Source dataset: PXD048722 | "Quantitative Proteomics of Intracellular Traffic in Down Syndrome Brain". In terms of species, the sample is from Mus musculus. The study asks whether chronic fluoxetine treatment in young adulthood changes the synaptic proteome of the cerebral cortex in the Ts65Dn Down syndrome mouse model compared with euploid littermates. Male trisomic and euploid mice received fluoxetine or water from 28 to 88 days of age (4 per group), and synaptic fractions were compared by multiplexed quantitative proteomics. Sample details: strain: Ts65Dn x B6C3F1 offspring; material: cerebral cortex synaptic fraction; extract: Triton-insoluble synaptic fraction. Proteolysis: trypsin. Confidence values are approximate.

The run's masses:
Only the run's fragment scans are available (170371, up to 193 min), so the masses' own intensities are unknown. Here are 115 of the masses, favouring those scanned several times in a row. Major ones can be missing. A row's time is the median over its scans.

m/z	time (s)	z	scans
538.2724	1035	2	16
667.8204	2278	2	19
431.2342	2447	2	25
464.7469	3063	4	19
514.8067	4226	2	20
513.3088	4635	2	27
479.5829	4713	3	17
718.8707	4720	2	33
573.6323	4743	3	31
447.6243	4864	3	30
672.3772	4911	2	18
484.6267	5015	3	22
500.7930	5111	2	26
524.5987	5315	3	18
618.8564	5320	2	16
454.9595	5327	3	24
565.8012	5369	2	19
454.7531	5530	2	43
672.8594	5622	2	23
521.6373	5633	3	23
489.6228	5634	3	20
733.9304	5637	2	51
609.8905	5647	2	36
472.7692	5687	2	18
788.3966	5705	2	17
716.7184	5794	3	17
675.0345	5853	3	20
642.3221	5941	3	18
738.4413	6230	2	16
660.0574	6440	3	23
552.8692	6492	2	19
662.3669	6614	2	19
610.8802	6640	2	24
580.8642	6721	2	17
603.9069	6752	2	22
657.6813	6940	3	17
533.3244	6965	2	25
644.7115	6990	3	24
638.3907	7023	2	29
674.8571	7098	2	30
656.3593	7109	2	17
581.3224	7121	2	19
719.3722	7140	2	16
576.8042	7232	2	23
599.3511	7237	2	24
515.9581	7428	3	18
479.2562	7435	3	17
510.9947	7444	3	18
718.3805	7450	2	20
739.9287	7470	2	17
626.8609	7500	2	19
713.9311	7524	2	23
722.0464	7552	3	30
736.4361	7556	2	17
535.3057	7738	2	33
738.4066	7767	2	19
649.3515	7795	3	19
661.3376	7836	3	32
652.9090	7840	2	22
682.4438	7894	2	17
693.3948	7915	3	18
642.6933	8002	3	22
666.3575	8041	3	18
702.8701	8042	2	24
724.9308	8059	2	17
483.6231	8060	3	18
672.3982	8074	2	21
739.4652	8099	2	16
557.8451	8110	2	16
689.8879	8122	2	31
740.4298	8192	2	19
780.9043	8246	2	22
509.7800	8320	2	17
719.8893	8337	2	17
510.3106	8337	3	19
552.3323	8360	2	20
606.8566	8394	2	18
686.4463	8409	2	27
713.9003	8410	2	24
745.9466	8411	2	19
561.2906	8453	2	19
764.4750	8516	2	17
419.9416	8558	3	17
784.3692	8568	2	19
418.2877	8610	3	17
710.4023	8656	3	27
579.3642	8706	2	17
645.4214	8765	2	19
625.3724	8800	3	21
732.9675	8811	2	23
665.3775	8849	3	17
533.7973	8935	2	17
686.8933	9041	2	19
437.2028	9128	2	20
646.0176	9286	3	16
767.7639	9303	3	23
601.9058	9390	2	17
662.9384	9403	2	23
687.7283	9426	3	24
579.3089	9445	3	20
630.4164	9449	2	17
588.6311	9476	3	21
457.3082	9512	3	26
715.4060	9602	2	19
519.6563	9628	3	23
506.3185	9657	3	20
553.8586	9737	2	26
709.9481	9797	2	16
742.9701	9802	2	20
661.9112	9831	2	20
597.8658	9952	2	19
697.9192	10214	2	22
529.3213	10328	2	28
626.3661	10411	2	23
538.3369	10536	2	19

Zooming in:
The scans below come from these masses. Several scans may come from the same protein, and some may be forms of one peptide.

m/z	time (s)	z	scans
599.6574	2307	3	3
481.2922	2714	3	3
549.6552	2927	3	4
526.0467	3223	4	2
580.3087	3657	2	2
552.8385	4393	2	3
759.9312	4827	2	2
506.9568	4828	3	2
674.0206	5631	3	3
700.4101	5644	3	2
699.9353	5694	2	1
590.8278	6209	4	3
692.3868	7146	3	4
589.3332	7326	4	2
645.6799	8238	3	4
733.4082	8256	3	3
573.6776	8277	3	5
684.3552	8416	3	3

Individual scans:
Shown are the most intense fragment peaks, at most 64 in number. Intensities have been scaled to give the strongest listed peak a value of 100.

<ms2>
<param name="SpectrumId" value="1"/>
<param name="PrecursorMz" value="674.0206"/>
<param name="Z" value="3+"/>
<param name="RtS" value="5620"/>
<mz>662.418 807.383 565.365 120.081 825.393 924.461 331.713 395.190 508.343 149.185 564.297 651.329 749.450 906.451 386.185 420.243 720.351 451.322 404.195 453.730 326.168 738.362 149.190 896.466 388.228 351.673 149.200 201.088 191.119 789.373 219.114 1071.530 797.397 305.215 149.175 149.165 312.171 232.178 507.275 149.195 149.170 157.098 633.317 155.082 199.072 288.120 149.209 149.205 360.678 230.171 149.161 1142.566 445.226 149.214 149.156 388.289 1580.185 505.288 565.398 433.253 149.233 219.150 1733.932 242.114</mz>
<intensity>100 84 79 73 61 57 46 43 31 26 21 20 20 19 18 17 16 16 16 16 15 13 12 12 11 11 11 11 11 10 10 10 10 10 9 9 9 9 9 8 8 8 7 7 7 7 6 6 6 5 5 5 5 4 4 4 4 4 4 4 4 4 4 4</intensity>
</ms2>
What each peak is:
m/z 120.081: Imm-F
m/z 155.082: int PG
m/z 191.119: int FA-CO
m/z 201.088: int AE
m/z 219.114: int FA
m/z 242.114: int SPG
m/z 288.120: int AES
m/z 305.215: cleaved tag
m/z 331.713: y4(2+)
m/z 420.243: b1
m/z 451.322: y1
m/z 507.275: b2
m/z 508.343: y2
m/z 564.297: b3
m/z 565.365: y3
m/z 633.317: b4-H2O
m/z 651.329: b4
m/z 662.418: y4
m/z 720.351: b5-H2O
m/z 738.362: b5
m/z 749.450: y5
m/z 797.397: a6
m/z 807.383: b6-H2O
m/z 825.393: b6
m/z 896.466: a7
m/z 906.451: b7-H2O
m/z 924.461: b7
m/z 1071.530: b8
m/z 1142.566: b9
Peptide matches:
1. [+304.2071]-DSGSSSVFAESPGGK[+304.2071] | 99%
Protein: SRC kinase signaling inhibitor 1 (Srcin1, Q9QWI6)

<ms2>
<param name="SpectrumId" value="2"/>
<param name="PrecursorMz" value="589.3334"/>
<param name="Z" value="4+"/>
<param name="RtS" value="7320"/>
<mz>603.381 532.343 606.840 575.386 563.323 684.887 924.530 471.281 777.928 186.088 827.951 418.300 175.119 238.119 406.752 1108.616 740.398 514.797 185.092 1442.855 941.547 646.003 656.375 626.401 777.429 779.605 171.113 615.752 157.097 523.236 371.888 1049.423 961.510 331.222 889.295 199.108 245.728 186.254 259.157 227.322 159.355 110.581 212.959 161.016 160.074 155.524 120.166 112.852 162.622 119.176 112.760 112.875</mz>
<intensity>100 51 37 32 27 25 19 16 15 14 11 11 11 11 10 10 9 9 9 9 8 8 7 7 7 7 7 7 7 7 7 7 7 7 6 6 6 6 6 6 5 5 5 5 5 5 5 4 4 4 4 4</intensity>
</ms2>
What each peak is:
m/z 157.097: int GV
m/z 171.113: int PT-CO
m/z 175.119: y1
m/z 185.092: int SP
m/z 186.088: int GQ
m/z 199.108: int PT
m/z 331.222: y2
m/z 418.300: b1
m/z 471.281: y8(2+)
m/z 514.797: y9(2+)
m/z 532.343: b3
m/z 563.323: y10(2+)
m/z 575.386: a4
m/z 603.381: b4
m/z 606.840: y11(2+)
m/z 656.375: y12(2+)
m/z 684.887: y13(2+)
m/z 740.398: y14-NH3(2+)
m/z 777.429: y15(2+)
m/z 827.951: y16(2+)
m/z 924.530: y8-NH3
m/z 941.547: y8
m/z 1108.616: y10-NH3
Peptide matches:
1. [+304.2071]-LGGAPTGQGVSPSPSAILERR | 99%
Protein: SRC kinase signaling inhibitor 1 (Srcin1, Q9QWI6)

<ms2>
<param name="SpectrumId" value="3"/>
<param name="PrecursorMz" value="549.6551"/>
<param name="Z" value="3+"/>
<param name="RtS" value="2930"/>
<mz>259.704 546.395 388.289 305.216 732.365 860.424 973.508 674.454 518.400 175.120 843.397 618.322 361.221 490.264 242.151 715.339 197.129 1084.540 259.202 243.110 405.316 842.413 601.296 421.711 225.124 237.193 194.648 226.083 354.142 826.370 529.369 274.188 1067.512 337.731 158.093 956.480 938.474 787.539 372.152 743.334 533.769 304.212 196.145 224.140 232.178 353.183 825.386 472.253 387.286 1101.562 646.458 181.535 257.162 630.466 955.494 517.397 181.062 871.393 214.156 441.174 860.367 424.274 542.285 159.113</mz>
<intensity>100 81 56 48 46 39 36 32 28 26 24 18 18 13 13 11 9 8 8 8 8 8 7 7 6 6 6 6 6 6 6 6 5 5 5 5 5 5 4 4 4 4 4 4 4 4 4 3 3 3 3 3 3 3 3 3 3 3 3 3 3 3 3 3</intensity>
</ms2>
What each peak is:
m/z 158.093: y1-NH3
m/z 175.120: y1
m/z 214.156: int LQ-CO
m/z 242.151: int LQ
m/z 243.110: int QN
m/z 257.162: y2-NH3
m/z 274.188: y2
m/z 305.216: cleaved tag
m/z 337.731: b3(2+)
m/z 354.142: int NQE-H2O
m/z 361.221: y3
m/z 372.152: int NQE
m/z 405.316: a1
m/z 421.711: y7-H2O(2+)
m/z 472.253: y4-H2O
m/z 490.264: y4
m/z 518.400: a2
m/z 529.369: b2-NH3
m/z 542.285: y9-H2O(2+)
m/z 546.395: b2
m/z 601.296: y5-NH3
m/z 618.322: y5
m/z 646.458: a3
m/z 674.454: b3
m/z 715.339: y6-NH3
m/z 732.365: y6
m/z 787.539: b4
m/z 842.413: y7-H2O
m/z 843.397: y7-NH3
m/z 860.424: y7
m/z 955.494: y8-H2O
m/z 956.480: y8-NH3
m/z 973.508: y8
m/z 1084.540: y9-NH3
m/z 1101.562: y9
Peptide matches:
1. K[+304.2071]LQLQNQESVR | 50%
2. [+304.2071]-KLQLQNQESVR | 50%
Localization is not certain.
Protein: a variant or close relative of SRC kinase signaling inhibitor 1 (Srcin1, Q9QWI6)

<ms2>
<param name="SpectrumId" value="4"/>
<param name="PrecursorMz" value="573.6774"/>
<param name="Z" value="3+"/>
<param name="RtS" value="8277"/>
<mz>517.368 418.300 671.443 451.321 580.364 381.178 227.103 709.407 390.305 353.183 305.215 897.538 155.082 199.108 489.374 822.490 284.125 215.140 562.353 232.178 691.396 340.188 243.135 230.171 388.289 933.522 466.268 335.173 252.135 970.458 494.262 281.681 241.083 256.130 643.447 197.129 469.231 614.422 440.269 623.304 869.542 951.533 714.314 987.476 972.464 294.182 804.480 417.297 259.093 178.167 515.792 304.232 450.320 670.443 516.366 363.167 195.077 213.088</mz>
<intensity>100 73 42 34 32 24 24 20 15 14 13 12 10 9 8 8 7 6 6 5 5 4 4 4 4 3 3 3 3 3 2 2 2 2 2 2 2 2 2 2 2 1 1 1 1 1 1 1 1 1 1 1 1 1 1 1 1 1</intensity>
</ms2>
What each peak is:
m/z 155.082: int PG
m/z 197.129: int VP
m/z 199.108: int PE-CO
m/z 215.140: int EL-CO
m/z 227.103: int PE
m/z 241.083: int EE-H2O
m/z 243.135: int EL
m/z 252.135: int PGP
m/z 259.093: int EE
m/z 281.681: y2-H2O(2+)
m/z 284.125: int GPE
m/z 305.215: cleaved tag
m/z 340.188: int PEL
m/z 381.178: int PGPE
m/z 390.305: a1
m/z 418.300: b1
m/z 451.321: y1
m/z 469.231: int PELE
m/z 489.374: a2
m/z 494.262: int PGPEL
m/z 515.792: y6-H2O(2+)
m/z 517.368: b2
m/z 562.353: y2-H2O
m/z 580.364: y2
m/z 614.422: b3
m/z 623.304: int PGPELE
m/z 643.447: a4
m/z 671.443: b4
m/z 691.396: y3-H2O
m/z 709.407: y3
m/z 804.480: y4-H2O
m/z 822.490: y4
m/z 869.542: a6
m/z 897.538: b6
m/z 933.522: y5-H2O
m/z 951.533: y5
Peptide matches:
1. [+304.2071]-LVPGPELEEK[+304.2071] | 99%
Protein: a variant or close relative of SRC kinase signaling inhibitor 1 (Srcin1, Q9QWI6)

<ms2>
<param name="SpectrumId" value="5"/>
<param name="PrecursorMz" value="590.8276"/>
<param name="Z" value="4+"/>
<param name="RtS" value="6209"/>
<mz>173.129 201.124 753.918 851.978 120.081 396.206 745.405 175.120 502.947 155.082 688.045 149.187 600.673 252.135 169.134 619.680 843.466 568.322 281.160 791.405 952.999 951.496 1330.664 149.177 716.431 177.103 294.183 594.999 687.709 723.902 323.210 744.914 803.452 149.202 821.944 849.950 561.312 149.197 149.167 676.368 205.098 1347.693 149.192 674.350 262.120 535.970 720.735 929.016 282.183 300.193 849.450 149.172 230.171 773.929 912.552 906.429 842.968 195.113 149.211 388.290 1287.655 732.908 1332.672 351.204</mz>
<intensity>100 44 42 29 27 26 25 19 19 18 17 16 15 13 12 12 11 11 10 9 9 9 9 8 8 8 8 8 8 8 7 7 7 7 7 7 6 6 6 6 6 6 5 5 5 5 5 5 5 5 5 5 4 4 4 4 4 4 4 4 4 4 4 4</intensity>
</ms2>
What each peak is:
m/z 120.081: Imm-F
m/z 155.082: int GP
m/z 173.129: a2
m/z 175.120: y1
m/z 177.103: int GF-CO
m/z 195.113: int PP
m/z 201.124: b2
m/z 205.098: int GF
m/z 252.135: int GPP
m/z 262.120: int GFG
m/z 281.160: y4(2+)
m/z 282.183: b3-H2O
m/z 294.183: int PPV
m/z 300.193: b3
m/z 351.204: int GPPV
m/z 396.206: y6(2+)
m/z 502.947: y10(3+)
m/z 535.970: y11(3+)
m/z 568.322: y12(3+)
m/z 600.673: y13(3+)
m/z 619.680: y14(3+)
m/z 687.709: y16(3+)
m/z 688.045: y16(3+) isotope
m/z 716.431: int PAK[+304.2071]D
m/z 720.735: y17(3+)
m/z 744.914: y10-H2O(2+)
m/z 745.405: y10-NH3(2+)
m/z 753.918: y10(2+)
m/z 791.405: y6
m/z 803.452: y11(2+)
m/z 842.968: y12-H2O(2+)
m/z 843.466: y12-NH3(2+)
m/z 851.978: y12(2+)
m/z 906.429: y7
m/z 912.552: int PVPAK[+304.2071]D
m/z 929.016: y14(2+)
Peptide matches:
1. SLVGFGPPVPAK[+304.2071]DTETRER | 99%
Protein: SRC kinase signaling inhibitor 1 (Srcin1, Q9QWI6)

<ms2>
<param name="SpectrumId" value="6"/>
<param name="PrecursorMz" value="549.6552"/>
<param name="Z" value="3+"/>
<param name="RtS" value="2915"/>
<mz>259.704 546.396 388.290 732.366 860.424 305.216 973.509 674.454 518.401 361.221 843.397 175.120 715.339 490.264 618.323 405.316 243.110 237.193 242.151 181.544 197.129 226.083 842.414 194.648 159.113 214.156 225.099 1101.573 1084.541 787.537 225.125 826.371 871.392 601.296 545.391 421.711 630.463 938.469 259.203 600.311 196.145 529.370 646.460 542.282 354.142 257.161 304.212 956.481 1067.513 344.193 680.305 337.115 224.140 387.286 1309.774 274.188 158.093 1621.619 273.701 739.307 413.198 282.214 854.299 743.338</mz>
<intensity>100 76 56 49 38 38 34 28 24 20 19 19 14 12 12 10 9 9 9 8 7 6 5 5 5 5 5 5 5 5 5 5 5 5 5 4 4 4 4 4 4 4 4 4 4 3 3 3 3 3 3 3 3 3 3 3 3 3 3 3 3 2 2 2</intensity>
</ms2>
What each peak is:
m/z 158.093: y1-NH3
m/z 175.120: y1
m/z 214.156: int LQ-CO
m/z 242.151: int LQ
m/z 243.110: int QN
m/z 257.161: y2-NH3
m/z 273.701: b2(2+)
m/z 274.188: y2
m/z 305.216: cleaved tag
m/z 344.193: y3-NH3
m/z 361.221: y3
m/z 405.316: a1
m/z 421.711: y7-H2O(2+)
m/z 490.264: y4
m/z 518.401: a2
m/z 529.370: b2-NH3
m/z 542.282: y9-H2O(2+)
m/z 546.396: b2
m/z 600.311: y5-H2O
m/z 601.296: y5-NH3
m/z 618.323: y5
m/z 646.460: a3
m/z 674.454: b3
m/z 715.339: y6-NH3
m/z 732.366: y6
m/z 787.537: b4
m/z 842.414: y7-H2O
m/z 843.397: y7-NH3
m/z 860.424: y7
m/z 956.481: y8-NH3
m/z 973.509: y8
m/z 1084.541: y9-NH3
m/z 1101.573: y9
Peptide matches:
1. K[+304.2071]LQLQNQESVR | 65%
2. [+304.2071]-KLQLQNQESVR | 35%
Localization is not certain.
Protein: a variant or close relative of SRC kinase signaling inhibitor 1 (Srcin1, Q9QWI6)

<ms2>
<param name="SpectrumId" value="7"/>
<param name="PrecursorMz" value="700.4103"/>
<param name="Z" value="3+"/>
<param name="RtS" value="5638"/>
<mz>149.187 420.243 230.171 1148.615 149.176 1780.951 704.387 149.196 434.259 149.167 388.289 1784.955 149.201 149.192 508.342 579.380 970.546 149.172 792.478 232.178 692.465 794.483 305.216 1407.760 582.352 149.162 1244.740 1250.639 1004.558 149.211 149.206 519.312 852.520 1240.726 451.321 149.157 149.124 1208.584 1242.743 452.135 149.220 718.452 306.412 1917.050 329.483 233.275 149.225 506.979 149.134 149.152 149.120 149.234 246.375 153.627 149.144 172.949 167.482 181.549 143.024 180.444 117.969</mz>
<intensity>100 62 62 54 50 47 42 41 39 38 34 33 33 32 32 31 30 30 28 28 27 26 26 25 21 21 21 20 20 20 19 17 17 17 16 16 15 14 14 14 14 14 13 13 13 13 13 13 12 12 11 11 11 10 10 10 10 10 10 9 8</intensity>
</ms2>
What each peak is:
m/z 305.216: cleaved tag
m/z 420.243: b1
m/z 451.321: y1
m/z 508.342: y2
m/z 519.312: b2
m/z 579.380: y3
m/z 582.352: b5(2+)
m/z 692.465: y4
m/z 704.387: b7(2+)
m/z 1148.615: y8
m/z 1407.760: b7
Peptide matches:
1. [+304.2071]-DVK[+304.2071]PDEDLAGK[+304.2071] | 99%
Protein: SRC kinase signaling inhibitor 1 (Srcin1, Q9QWI6)

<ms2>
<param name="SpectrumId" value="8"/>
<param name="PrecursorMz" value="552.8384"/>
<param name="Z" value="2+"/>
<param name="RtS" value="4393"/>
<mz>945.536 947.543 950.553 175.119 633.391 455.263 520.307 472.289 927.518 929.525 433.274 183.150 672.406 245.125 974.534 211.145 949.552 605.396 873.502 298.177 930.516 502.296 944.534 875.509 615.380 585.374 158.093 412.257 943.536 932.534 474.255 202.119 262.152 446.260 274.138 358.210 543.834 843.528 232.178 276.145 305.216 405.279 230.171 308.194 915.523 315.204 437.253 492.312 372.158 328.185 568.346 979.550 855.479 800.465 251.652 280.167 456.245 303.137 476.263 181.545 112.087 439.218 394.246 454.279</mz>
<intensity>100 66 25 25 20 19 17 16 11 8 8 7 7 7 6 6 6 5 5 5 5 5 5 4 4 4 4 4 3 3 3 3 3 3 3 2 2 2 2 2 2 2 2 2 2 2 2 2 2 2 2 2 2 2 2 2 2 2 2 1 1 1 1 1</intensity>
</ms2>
What each peak is:
m/z 112.087: Imm-R-NH3
m/z 158.093: y1-NH3
m/z 175.119: y1
m/z 245.125: y2-NH3
m/z 262.152: y2
m/z 280.167: int SLP-H2O
m/z 298.177: int SLP
m/z 305.216: cleaved tag
m/z 358.210: y3-NH3
m/z 405.279: a1
m/z 433.274: b1
m/z 454.279: y4-H2O
m/z 455.263: y4-NH3
m/z 472.289: y4
m/z 492.312: a2
m/z 502.296: b2-H2O
m/z 520.307: b2
m/z 543.834: precursor-H2O(2+)
m/z 568.346: y5-NH3
m/z 585.374: y5
m/z 605.396: a3
m/z 615.380: b3-H2O
m/z 633.391: b3
m/z 672.406: y6
m/z 843.528: b5
Peptide matches:
1. [+304.2071]-QSLPLSR | 99%
Protein: SRC kinase signaling inhibitor 1 (Srcin1, Q9QWI6)

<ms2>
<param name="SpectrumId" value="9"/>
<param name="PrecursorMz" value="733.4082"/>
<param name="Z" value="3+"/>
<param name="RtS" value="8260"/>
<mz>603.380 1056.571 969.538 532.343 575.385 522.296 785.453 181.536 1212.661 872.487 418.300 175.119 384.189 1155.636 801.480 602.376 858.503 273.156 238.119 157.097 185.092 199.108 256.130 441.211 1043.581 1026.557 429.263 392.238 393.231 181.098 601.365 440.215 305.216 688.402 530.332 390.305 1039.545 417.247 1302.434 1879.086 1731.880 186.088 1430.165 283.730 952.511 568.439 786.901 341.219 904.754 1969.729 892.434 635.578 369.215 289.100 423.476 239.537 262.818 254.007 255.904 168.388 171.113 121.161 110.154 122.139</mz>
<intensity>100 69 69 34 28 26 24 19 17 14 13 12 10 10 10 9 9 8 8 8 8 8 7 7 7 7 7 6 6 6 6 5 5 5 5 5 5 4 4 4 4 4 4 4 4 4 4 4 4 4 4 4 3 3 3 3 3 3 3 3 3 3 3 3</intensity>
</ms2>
Relative to scan 2, this peptide measures about 156.10 Da lighter. Recurring here: scan 2's b1, b3, b4 and y1. Moved by the same mass, divided by the ion's charge: scan 2's y8 to 785.453 (y7 here), y8(2+) to 393.231 (y7(2+) here).
What each peak is:
m/z 157.097: int GV
m/z 171.113: int PT-CO
m/z 175.119: y1
m/z 181.098: int PT-H2O
m/z 185.092: int SP
m/z 186.088: int GQ
m/z 199.108: int PT
m/z 238.119: int PTG-H2O
m/z 256.130: int PTG
m/z 305.216: cleaved tag
m/z 369.215: int PSAI
m/z 384.189: int PTGQ
m/z 390.305: a1
m/z 393.231: y7(2+)
m/z 417.247: y3
m/z 418.300: b1
m/z 440.215: int PSPSA
m/z 441.211: int PTGQG
m/z 530.332: y4
m/z 532.343: b3
m/z 575.385: a4
m/z 601.365: y5
m/z 603.380: b4
m/z 688.402: y6
m/z 785.453: y7
m/z 801.480: b6
m/z 858.503: b7
m/z 872.487: y8
m/z 952.511: y9-NH3
m/z 969.538: y9
m/z 1026.557: b9-NH3
m/z 1039.545: y10-NH3
m/z 1043.581: b9
m/z 1056.571: y10
m/z 1155.636: y11
m/z 1212.661: y12
Peptide matches:
1. [+304.2071]-LGGAPTGQGVSPSPSAILER | 99%
Protein: SRC kinase signaling inhibitor 1 (Srcin1, Q9QWI6)

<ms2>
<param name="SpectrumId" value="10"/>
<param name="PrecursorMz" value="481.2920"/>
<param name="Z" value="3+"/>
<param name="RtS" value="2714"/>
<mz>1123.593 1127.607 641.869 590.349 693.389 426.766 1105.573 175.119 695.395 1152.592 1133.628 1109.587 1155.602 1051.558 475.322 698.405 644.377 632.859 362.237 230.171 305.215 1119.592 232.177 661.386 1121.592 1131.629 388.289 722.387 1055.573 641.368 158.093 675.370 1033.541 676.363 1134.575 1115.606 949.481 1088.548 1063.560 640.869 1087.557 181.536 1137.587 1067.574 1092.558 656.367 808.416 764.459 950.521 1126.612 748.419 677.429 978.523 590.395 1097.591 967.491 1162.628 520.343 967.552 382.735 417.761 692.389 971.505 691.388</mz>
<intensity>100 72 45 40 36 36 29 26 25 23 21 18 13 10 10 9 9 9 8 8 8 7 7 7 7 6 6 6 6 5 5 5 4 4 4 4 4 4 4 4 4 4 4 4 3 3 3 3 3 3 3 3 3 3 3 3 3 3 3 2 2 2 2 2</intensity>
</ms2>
What each peak is:
m/z 158.093: y1-NH3
m/z 175.119: y1
m/z 305.215: cleaved tag
m/z 362.237: b1
m/z 382.735: y4-NH3(2+)
m/z 417.761: y5-H2O(2+)
m/z 426.766: y5(2+)
m/z 475.322: b2
m/z 590.349: b3
m/z 590.395: y2-NH3
m/z 661.386: b4
m/z 677.429: y3-NH3
m/z 748.419: b5
m/z 764.459: y4-NH3
m/z 950.521: y6-NH3
m/z 967.552: y6
Peptide matches:
1. [+304.2071]-GLDASSK[+304.2071]R | 99%
Protein: a variant or close relative of SRC kinase signaling inhibitor 1 (Srcin1, Q9QWI6)

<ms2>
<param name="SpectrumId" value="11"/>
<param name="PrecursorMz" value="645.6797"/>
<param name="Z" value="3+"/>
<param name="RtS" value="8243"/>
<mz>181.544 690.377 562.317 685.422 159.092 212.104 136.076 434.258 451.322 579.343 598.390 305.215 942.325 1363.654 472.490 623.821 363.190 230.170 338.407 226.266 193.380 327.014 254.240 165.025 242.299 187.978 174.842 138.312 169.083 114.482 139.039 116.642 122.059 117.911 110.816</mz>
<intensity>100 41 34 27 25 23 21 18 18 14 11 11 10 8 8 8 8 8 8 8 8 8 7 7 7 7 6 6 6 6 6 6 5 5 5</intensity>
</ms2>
What each peak is:
m/z 136.076: Imm-Y
m/z 159.092: Imm-W
m/z 305.215: cleaved tag
m/z 434.258: b1
m/z 451.322: y1
m/z 562.317: b2
m/z 598.390: y2
m/z 685.422: y3
m/z 690.377: b3
Peptide matches:
1. [+304.2071]-EQQPNYWSFK[+304.2071] | 99%
Protein: a variant or close relative of SRC kinase signaling inhibitor 1 (Srcin1, Q9QWI6)

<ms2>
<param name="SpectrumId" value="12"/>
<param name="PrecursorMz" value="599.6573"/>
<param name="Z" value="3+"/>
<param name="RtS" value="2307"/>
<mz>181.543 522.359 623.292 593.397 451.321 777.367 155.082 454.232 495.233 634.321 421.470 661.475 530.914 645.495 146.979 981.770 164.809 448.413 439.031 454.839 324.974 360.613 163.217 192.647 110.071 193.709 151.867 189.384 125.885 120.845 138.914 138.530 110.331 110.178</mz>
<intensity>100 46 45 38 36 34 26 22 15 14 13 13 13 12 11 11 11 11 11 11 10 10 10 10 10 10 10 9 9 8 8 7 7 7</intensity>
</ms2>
What each peak is:
m/z 110.071: Imm-H
m/z 451.321: y1
m/z 454.232: int PGLAD
m/z 495.233: b5
m/z 522.359: y2
m/z 593.397: y3
m/z 623.292: b6
m/z 777.367: b8
Peptide matches:
1. HTQGAQPGLADQAAK[+304.2071] | 90%
Protein: SRC kinase signaling inhibitor 1 (Srcin1, Q9QWI6)

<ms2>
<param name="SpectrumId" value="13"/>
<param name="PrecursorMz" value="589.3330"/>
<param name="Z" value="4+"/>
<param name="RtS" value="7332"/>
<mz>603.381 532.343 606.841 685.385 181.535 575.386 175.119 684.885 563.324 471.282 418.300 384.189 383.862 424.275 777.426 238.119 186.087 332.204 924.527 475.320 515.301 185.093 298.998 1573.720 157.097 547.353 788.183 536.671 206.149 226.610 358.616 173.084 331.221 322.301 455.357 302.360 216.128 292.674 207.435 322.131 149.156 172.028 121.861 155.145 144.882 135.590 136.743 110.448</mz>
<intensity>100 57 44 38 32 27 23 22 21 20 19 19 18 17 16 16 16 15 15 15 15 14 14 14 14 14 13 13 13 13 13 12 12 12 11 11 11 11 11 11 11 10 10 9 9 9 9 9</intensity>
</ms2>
Same precursor as scan 2 and at about the same time. Shared peaks include that scan's b4, y1, y2, y8(2+), y10(2+), y11(2+), y13(2+) and y15(2+).
What each peak is:
m/z 157.097: int GV
m/z 175.119: y1
m/z 185.093: int SP
m/z 186.087: int GQ
m/z 331.221: y2
m/z 384.189: int PTGQ
m/z 418.300: b1
m/z 471.282: y8(2+)
m/z 475.320: b2
m/z 532.343: b3
m/z 563.324: y10(2+)
m/z 575.386: a4
m/z 603.381: b4
m/z 606.841: y11(2+)
m/z 684.885: y13(2+)
m/z 777.426: y15(2+)
m/z 924.527: y8-NH3
Peptide matches:
1. [+304.2071]-LGGAPTGQGVSPSPSAILERR | 99%
Protein: SRC kinase signaling inhibitor 1 (Srcin1, Q9QWI6)

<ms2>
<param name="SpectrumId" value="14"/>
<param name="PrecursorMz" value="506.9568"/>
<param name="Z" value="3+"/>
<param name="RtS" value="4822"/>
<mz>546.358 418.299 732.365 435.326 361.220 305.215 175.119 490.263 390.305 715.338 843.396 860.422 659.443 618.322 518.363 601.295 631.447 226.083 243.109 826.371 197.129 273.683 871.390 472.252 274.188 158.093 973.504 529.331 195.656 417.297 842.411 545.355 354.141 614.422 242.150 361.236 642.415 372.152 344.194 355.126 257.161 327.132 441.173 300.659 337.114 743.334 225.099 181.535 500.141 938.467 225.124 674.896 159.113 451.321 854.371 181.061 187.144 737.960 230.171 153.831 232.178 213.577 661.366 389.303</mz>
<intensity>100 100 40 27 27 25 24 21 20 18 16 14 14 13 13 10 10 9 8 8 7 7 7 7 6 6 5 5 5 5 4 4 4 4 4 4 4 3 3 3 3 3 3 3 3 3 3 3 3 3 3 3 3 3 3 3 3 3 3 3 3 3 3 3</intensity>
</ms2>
What each peak is:
m/z 158.093: y1-NH3
m/z 175.119: y1
m/z 242.150: int QL
m/z 243.109: int QN
m/z 257.161: y2-NH3
m/z 274.188: y2
m/z 300.659: y5-H2O(2+)
m/z 305.215: cleaved tag
m/z 344.194: y3-NH3
m/z 354.141: int NQE-H2O
m/z 361.220: y3
m/z 372.152: int NQE
m/z 390.305: a1
m/z 418.299: b1
m/z 472.252: y4-H2O
m/z 490.263: y4
m/z 518.363: a2
m/z 529.331: b2-NH3
m/z 546.358: b2
m/z 601.295: y5-NH3
m/z 618.322: y5
m/z 631.447: a3
m/z 642.415: b3-NH3
m/z 659.443: b3
m/z 715.338: y6-NH3
m/z 732.365: y6
m/z 842.411: y7-H2O
m/z 843.396: y7-NH3
m/z 860.422: y7
m/z 973.504: y8
Peptide matches:
1. [+304.2071]-LQLQNQESVR | 99%
Protein: a variant or close relative of SRC kinase signaling inhibitor 1 (Srcin1, Q9QWI6)

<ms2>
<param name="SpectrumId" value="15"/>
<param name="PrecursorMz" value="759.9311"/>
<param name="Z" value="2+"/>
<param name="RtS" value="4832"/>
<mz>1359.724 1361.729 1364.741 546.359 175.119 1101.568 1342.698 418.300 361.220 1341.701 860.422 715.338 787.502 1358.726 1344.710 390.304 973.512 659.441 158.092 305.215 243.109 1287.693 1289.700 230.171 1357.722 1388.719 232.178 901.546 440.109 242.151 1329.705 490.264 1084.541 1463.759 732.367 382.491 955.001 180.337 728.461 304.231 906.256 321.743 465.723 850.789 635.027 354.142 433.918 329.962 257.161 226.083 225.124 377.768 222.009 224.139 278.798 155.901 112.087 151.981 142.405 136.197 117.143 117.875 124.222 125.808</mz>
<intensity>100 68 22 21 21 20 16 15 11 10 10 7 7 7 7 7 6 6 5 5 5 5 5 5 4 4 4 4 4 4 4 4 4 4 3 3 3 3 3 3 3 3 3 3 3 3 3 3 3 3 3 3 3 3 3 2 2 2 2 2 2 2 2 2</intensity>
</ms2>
The same neutral mass as scan 14, at another charge and at about the same time. The peaks in common include that scan's b2, b3, y1, y3, y4, y6, y7 and y8.
What each peak is:
m/z 112.087: Imm-R-NH3
m/z 158.092: y1-NH3
m/z 175.119: y1
m/z 257.161: y2-NH3
m/z 305.215: cleaved tag
m/z 361.220: y3
m/z 390.304: a1
m/z 418.300: b1
m/z 490.264: y4
m/z 546.359: b2
m/z 659.441: b3
m/z 715.338: y6-NH3
m/z 732.367: y6
m/z 787.502: b4
m/z 860.422: y7
m/z 901.546: b5
m/z 973.512: y8
m/z 1084.541: y9-NH3
m/z 1101.568: y9
Peptide matches:
1. [+304.2071]-LQLQNQESVR | 99%
Protein: a variant or close relative of SRC kinase signaling inhibitor 1 (Srcin1, Q9QWI6)

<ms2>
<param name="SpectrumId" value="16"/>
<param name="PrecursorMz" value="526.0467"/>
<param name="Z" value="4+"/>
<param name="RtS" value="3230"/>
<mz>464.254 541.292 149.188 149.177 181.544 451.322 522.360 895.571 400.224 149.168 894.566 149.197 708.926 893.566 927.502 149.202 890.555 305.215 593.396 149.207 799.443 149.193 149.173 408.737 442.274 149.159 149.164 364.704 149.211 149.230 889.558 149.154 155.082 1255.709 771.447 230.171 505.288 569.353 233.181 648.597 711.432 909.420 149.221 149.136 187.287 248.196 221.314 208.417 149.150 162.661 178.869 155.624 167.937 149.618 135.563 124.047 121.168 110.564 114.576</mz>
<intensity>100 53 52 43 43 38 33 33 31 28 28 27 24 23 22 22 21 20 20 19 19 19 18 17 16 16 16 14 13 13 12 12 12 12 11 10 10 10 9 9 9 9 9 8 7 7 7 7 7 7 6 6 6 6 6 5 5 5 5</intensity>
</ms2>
Compared with scan 12, the neutral mass is about 304.21 Da heavier. Shared peaks include scan 12's y1, y2 and y3. Shifted by that mass: that scan's b5 to 799.443, b6 to 927.502.
What each peak is:
m/z 305.215: cleaved tag
m/z 364.704: b4(2+)
m/z 400.224: b5(2+)
m/z 442.274: b1
m/z 451.322: y1
m/z 464.254: b6(2+)
m/z 522.360: y2
m/z 541.292: b8(2+)
m/z 593.396: y3
m/z 771.447: a5
m/z 799.443: b5
m/z 927.502: b6
Peptide matches:
1. [+304.2071]-HTQGAQPGLADQAAK[+304.2071] | 99%
Protein: SRC kinase signaling inhibitor 1 (Srcin1, Q9QWI6)

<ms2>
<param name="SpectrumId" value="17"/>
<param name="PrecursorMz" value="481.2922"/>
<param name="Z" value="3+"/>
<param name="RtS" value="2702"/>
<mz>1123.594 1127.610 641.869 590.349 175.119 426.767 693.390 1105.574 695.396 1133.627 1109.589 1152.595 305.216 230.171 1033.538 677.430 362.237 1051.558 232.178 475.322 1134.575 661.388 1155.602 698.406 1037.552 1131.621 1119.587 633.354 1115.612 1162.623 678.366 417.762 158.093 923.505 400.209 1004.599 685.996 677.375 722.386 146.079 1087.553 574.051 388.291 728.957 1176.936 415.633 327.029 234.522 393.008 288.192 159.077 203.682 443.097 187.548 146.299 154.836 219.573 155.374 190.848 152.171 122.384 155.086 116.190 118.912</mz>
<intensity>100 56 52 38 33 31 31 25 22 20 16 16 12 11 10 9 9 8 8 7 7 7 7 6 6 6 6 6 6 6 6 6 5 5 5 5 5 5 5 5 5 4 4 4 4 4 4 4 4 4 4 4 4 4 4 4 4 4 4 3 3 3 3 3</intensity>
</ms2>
The same precursor as scan 10 and at about the same time. The peaks in common include that scan's b1, b2, b3, b4, y1 and y5(2+).
What each peak is:
m/z 158.093: y1-NH3
m/z 175.119: y1
m/z 305.216: cleaved tag
m/z 362.237: b1
m/z 417.762: y5-H2O(2+)
m/z 426.767: y5(2+)
m/z 475.322: b2
m/z 590.349: b3
m/z 661.388: b4
m/z 677.430: y3-NH3
Peptide matches:
1. [+304.2071]-GLDASSK[+304.2071]R | 95%
Protein: a variant or close relative of SRC kinase signaling inhibitor 1 (Srcin1, Q9QWI6)

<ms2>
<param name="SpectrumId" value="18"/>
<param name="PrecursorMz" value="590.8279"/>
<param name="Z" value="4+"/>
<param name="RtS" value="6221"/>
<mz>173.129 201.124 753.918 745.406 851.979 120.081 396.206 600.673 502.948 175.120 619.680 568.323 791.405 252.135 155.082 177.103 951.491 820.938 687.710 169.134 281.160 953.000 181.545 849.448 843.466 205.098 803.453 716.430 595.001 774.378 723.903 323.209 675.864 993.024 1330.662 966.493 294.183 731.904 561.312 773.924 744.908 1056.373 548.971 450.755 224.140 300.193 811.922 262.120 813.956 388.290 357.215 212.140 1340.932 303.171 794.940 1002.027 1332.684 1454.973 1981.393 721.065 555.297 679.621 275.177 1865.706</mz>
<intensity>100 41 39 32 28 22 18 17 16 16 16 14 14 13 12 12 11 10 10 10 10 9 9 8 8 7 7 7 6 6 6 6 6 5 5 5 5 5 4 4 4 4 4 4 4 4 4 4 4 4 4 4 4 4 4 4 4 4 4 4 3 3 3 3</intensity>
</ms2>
Same precursor as scan 5 and at about the same time. Shared peaks include scan 5's y10(2+), y10(3+), y11(2+), y12(2+), y12(3+), y13(3+), y14(3+) and y16(3+).
What each peak is:
m/z 120.081: Imm-F
m/z 155.082: int GP
m/z 173.129: a2
m/z 175.120: y1
m/z 177.103: int GF-CO
m/z 201.124: b2
m/z 205.098: int GF
m/z 252.135: int GPP
m/z 262.120: int GFG
m/z 281.160: y4(2+)
m/z 294.183: int PPV
m/z 300.193: b3
m/z 357.215: b4
m/z 396.206: y6(2+)
m/z 502.948: y10(3+)
m/z 568.323: y12(3+)
m/z 600.673: y13(3+)
m/z 619.680: y14(3+)
m/z 687.710: y16(3+)
m/z 716.430: int PAK[+304.2071]D
m/z 744.908: y10-H2O(2+)
m/z 745.406: y10-NH3(2+)
m/z 753.918: y10(2+)
m/z 774.378: y6-NH3
m/z 791.405: y6
m/z 794.940: y11-NH3(2+)
m/z 803.453: y11(2+)
m/z 843.466: y12-NH3(2+)
m/z 851.979: y12(2+)
Peptide matches:
1. SLVGFGPPVPAK[+304.2071]DTETRER | 99%
Protein: SRC kinase signaling inhibitor 1 (Srcin1, Q9QWI6)

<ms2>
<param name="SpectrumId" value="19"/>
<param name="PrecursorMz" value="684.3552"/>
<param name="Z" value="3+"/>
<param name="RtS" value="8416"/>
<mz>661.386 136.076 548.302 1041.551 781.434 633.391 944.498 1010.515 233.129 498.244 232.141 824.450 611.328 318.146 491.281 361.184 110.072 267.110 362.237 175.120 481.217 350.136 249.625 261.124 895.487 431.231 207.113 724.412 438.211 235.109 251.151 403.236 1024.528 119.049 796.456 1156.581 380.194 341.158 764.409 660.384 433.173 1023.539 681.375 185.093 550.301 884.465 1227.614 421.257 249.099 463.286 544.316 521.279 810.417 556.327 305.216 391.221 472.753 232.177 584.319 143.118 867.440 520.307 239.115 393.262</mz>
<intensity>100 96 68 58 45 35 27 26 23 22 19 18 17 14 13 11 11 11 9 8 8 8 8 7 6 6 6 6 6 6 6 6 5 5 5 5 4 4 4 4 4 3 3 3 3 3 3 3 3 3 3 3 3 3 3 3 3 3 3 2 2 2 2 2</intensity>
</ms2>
What each peak is:
m/z 110.072: Imm-H
m/z 136.076: Imm-Y
m/z 175.120: y1
m/z 207.113: int YA-CO
m/z 232.141: y2
m/z 233.129: int PY-CO
m/z 235.109: int YA
m/z 239.115: int HE-CO
m/z 249.099: int HE-H2O
m/z 249.625: y4(2+)
m/z 251.151: int LH
m/z 261.124: int PY
m/z 267.110: int HE
m/z 305.216: cleaved tag
m/z 318.146: int PYG
m/z 350.136: int YAD
m/z 361.184: y3
m/z 362.237: b1
m/z 380.194: int LHE
m/z 391.221: y7(2+)
m/z 421.257: int GLLH
m/z 431.231: int PYGL
m/z 433.173: int DPYG
m/z 463.286: a2
m/z 472.753: y8(2+)
m/z 481.217: y4-NH3
m/z 491.281: b2
m/z 498.244: y4
m/z 520.307: a3
m/z 521.279: y9(2+)
m/z 544.316: int PYGLL
m/z 548.302: b3
m/z 611.328: y5
m/z 633.391: a4
m/z 661.386: b4
m/z 681.375: int PYGLLH
m/z 724.412: y6
m/z 764.409: y7-NH3
m/z 781.434: y7
m/z 796.456: a5
m/z 824.450: b5
m/z 895.487: b6
m/z 944.498: y8
m/z 1010.515: b7
m/z 1023.539: y9-H2O
m/z 1024.528: y9-NH3
m/z 1041.551: y9
m/z 1156.581: y10
m/z 1227.614: y11
Peptide matches:
1. [+304.2071]-GEGLYADPYGLLHEGR | 99%
Protein: SRC kinase signaling inhibitor 1 (Srcin1, Q9QWI6)

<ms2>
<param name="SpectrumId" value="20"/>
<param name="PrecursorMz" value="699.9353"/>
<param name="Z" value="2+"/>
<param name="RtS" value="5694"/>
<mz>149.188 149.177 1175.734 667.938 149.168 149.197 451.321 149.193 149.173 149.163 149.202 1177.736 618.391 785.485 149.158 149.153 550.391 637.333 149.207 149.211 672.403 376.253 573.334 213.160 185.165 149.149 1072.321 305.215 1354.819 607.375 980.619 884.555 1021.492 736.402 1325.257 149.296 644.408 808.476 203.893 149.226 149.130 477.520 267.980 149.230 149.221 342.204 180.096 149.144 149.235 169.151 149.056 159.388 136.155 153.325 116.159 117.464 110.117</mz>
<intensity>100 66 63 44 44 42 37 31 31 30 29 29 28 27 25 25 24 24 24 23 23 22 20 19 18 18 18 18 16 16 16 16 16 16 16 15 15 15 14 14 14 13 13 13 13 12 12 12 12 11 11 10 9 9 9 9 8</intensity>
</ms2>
What each peak is:
m/z 305.215: cleaved tag
m/z 376.253: b1
m/z 451.321: y1
m/z 550.391: y2
m/z 573.334: b4-CH4SO
m/z 637.333: b4
m/z 667.938: precursor-CH4SO(2+)
m/z 672.403: b5-CH4SO
m/z 736.402: b5
m/z 785.485: b6-CH4SO
m/z 884.555: b7-CH4SO
Peptide matches:
1. [+304.2071]-AGGM[+15.9949]VLVK[+304.2071] | 90%
Protein: SRC kinase signaling inhibitor 1 (Srcin1, Q9QWI6)

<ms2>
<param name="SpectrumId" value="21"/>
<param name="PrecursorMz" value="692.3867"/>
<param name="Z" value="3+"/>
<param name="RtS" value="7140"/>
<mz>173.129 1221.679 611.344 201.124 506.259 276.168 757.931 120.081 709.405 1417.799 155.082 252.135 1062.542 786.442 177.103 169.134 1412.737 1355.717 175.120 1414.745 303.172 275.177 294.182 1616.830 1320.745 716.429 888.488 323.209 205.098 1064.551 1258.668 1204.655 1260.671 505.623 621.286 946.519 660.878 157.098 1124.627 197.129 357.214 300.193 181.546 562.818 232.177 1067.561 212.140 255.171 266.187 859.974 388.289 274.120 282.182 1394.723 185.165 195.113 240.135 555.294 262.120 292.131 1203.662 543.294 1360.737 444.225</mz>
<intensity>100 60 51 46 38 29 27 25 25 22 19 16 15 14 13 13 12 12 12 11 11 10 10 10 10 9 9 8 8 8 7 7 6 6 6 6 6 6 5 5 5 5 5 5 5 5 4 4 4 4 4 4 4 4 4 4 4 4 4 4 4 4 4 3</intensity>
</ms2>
Compared with scan 5, the neutral mass is about 285.14 Da lighter. Shared peaks include scan 5's b2, b3 and y1. Shifted by that mass, divided by the ion's charge: that scan's y6 to 506.259 (y4 here), y7 to 621.286 (y5 here), y10(2+) to 611.344 (y8(2+) here), y11(2+) to 660.878 (y9(2+) here), y12(2+) to 709.405 (y10(2+) here).
What each peak is:
m/z 120.081: Imm-F
m/z 155.082: int GP
m/z 157.098: int VG
m/z 169.134: int PV-CO
m/z 173.129: a2
m/z 175.120: y1
m/z 177.103: int GF-CO
m/z 195.113: int PP
m/z 197.129: int PV
m/z 201.124: b2
m/z 205.098: int GF
m/z 252.135: int GPP
m/z 262.120: int GFG
m/z 276.168: y2
m/z 282.182: b3-H2O
m/z 294.182: int PPV
m/z 300.193: b3
m/z 357.214: b4
m/z 506.259: y4
m/z 543.294: b6-H2O
m/z 562.818: y7(2+)
m/z 611.344: y8(2+)
m/z 621.286: y5
m/z 660.878: y9(2+)
m/z 709.405: y10(2+)
m/z 716.429: int PAK[+304.2071]D
m/z 757.931: y11(2+)
m/z 786.442: y12(2+)
m/z 859.974: y13(2+)
m/z 888.488: y14(2+)
m/z 946.519: int PAK[+304.2071]DTE
m/z 1124.627: y7
m/z 1203.662: y8-H2O
m/z 1204.655: y8-NH3
m/z 1221.679: y8
m/z 1320.745: y9
m/z 1417.799: y10
Peptide matches:
1. SLVGFGPPVPAK[+304.2071]DTETR | 99%
Protein: SRC kinase signaling inhibitor 1 (Srcin1, Q9QWI6)

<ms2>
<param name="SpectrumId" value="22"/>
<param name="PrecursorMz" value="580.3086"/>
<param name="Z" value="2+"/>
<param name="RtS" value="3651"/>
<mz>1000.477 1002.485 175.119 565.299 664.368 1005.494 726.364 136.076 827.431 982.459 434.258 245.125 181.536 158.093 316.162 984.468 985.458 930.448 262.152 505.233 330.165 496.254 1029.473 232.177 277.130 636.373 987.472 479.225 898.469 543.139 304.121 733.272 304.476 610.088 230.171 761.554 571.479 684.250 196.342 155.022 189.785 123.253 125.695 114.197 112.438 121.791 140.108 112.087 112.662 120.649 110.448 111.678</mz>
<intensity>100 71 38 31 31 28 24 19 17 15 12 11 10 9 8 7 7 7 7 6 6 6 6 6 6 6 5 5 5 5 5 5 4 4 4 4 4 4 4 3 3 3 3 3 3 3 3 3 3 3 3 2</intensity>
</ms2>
What each peak is:
m/z 112.087: Imm-R-NH3
m/z 136.076: Imm-Y
m/z 158.093: y1-NH3
m/z 175.119: y1
m/z 245.125: y2-NH3
m/z 262.152: y2
m/z 316.162: y3-NH3
m/z 434.258: b1
m/z 479.225: y4-NH3
m/z 496.254: y4
m/z 565.299: b2
m/z 636.373: a3
m/z 664.368: b3
m/z 726.364: y6
m/z 827.431: b4
m/z 898.469: b5
Peptide matches:
1. [+304.2071]-EMVYASR | 99%
Protein: SRC kinase signaling inhibitor 1 (Srcin1, Q9QWI6)

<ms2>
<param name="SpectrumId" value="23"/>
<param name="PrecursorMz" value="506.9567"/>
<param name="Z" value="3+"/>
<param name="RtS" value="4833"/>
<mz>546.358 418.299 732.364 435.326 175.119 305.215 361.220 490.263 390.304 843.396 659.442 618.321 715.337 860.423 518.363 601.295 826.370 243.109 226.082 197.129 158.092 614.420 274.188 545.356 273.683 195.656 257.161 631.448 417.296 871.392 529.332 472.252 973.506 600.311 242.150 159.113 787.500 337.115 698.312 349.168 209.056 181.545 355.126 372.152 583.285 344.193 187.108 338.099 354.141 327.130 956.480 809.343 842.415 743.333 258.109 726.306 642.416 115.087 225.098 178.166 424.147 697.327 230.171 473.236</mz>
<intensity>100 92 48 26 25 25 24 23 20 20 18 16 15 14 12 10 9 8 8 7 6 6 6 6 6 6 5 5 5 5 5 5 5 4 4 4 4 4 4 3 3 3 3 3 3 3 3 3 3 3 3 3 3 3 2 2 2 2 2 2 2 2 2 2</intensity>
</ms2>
The same precursor as scan 14 and at about the same time. Shared peaks include scan 14's y1, y2, y3, y4, y5, y6, y7 and y8.
What each peak is:
m/z 158.092: y1-NH3
m/z 159.113: int SV-CO
m/z 175.119: y1
m/z 187.108: int SV
m/z 242.150: int QL
m/z 243.109: int QN
m/z 257.161: y2-NH3
m/z 258.109: int QE
m/z 274.188: y2
m/z 305.215: cleaved tag
m/z 344.193: y3-NH3
m/z 354.141: int NQE-H2O
m/z 361.220: y3
m/z 372.152: int NQE
m/z 390.304: a1
m/z 418.299: b1
m/z 472.252: y4-H2O
m/z 473.236: y4-NH3
m/z 490.263: y4
m/z 518.363: a2
m/z 529.332: b2-NH3
m/z 546.358: b2
m/z 600.311: y5-H2O
m/z 601.295: y5-NH3
m/z 618.321: y5
m/z 631.448: a3
m/z 642.416: b3-NH3
m/z 659.442: b3
m/z 715.337: y6-NH3
m/z 732.364: y6
m/z 787.500: b4
m/z 842.415: y7-H2O
m/z 843.396: y7-NH3
m/z 860.423: y7
m/z 956.480: y8-NH3
m/z 973.506: y8
Peptide matches:
1. [+304.2071]-LQLQNQESVR | 99%
Protein: a variant or close relative of SRC kinase signaling inhibitor 1 (Srcin1, Q9QWI6)

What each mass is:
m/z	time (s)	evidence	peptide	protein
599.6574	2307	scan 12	HTQGAQPGLADQAAK[+304.2071]	Srcin1
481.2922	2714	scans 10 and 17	[+304.2071]-GLDASSK[+304.2071]R	a variant or close relative of Srcin1
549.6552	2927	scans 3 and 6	K[+304.2071]LQLQNQESVR (site uncertain)	a variant or close relative of Srcin1
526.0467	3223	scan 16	[+304.2071]-HTQGAQPGLADQAAK[+304.2071]	Srcin1
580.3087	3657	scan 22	[+304.2071]-EMVYASR	Srcin1
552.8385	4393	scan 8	[+304.2071]-QSLPLSR	Srcin1
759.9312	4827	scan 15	[+304.2071]-LQLQNQESVR	a variant or close relative of Srcin1
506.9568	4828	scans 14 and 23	[+304.2071]-LQLQNQESVR	a variant or close relative of Srcin1
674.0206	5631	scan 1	[+304.2071]-DSGSSSVFAESPGGK[+304.2071]	Srcin1
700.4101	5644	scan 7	[+304.2071]-DVK[+304.2071]PDEDLAGK[+304.2071]	Srcin1
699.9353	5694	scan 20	[+304.2071]-AGGM[+15.9949]VLVK[+304.2071]	Srcin1
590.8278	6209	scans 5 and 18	SLVGFGPPVPAK[+304.2071]DTETRER	Srcin1
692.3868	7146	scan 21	SLVGFGPPVPAK[+304.2071]DTETR	Srcin1
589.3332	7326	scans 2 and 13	[+304.2071]-LGGAPTGQGVSPSPSAILERR	Srcin1
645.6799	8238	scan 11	[+304.2071]-EQQPNYWSFK[+304.2071]	a variant or close relative of Srcin1
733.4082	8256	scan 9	[+304.2071]-LGGAPTGQGVSPSPSAILER	Srcin1
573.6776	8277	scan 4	[+304.2071]-LVPGPELEEK[+304.2071]	a variant or close relative of Srcin1
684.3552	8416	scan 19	[+304.2071]-GEGLYADPYGLLHEGR	Srcin1

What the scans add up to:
- Scans 1, 2, 3, 4, 5, 6, 7, 8, 9, 10, 11, 12, 13, 14, 15, 16, 17, 18, 19, 20, 21, 22 and 23: 16 peptides of SRC kinase signaling inhibitor 1 (Srcin1, Q9QWI6) or of its close relatives.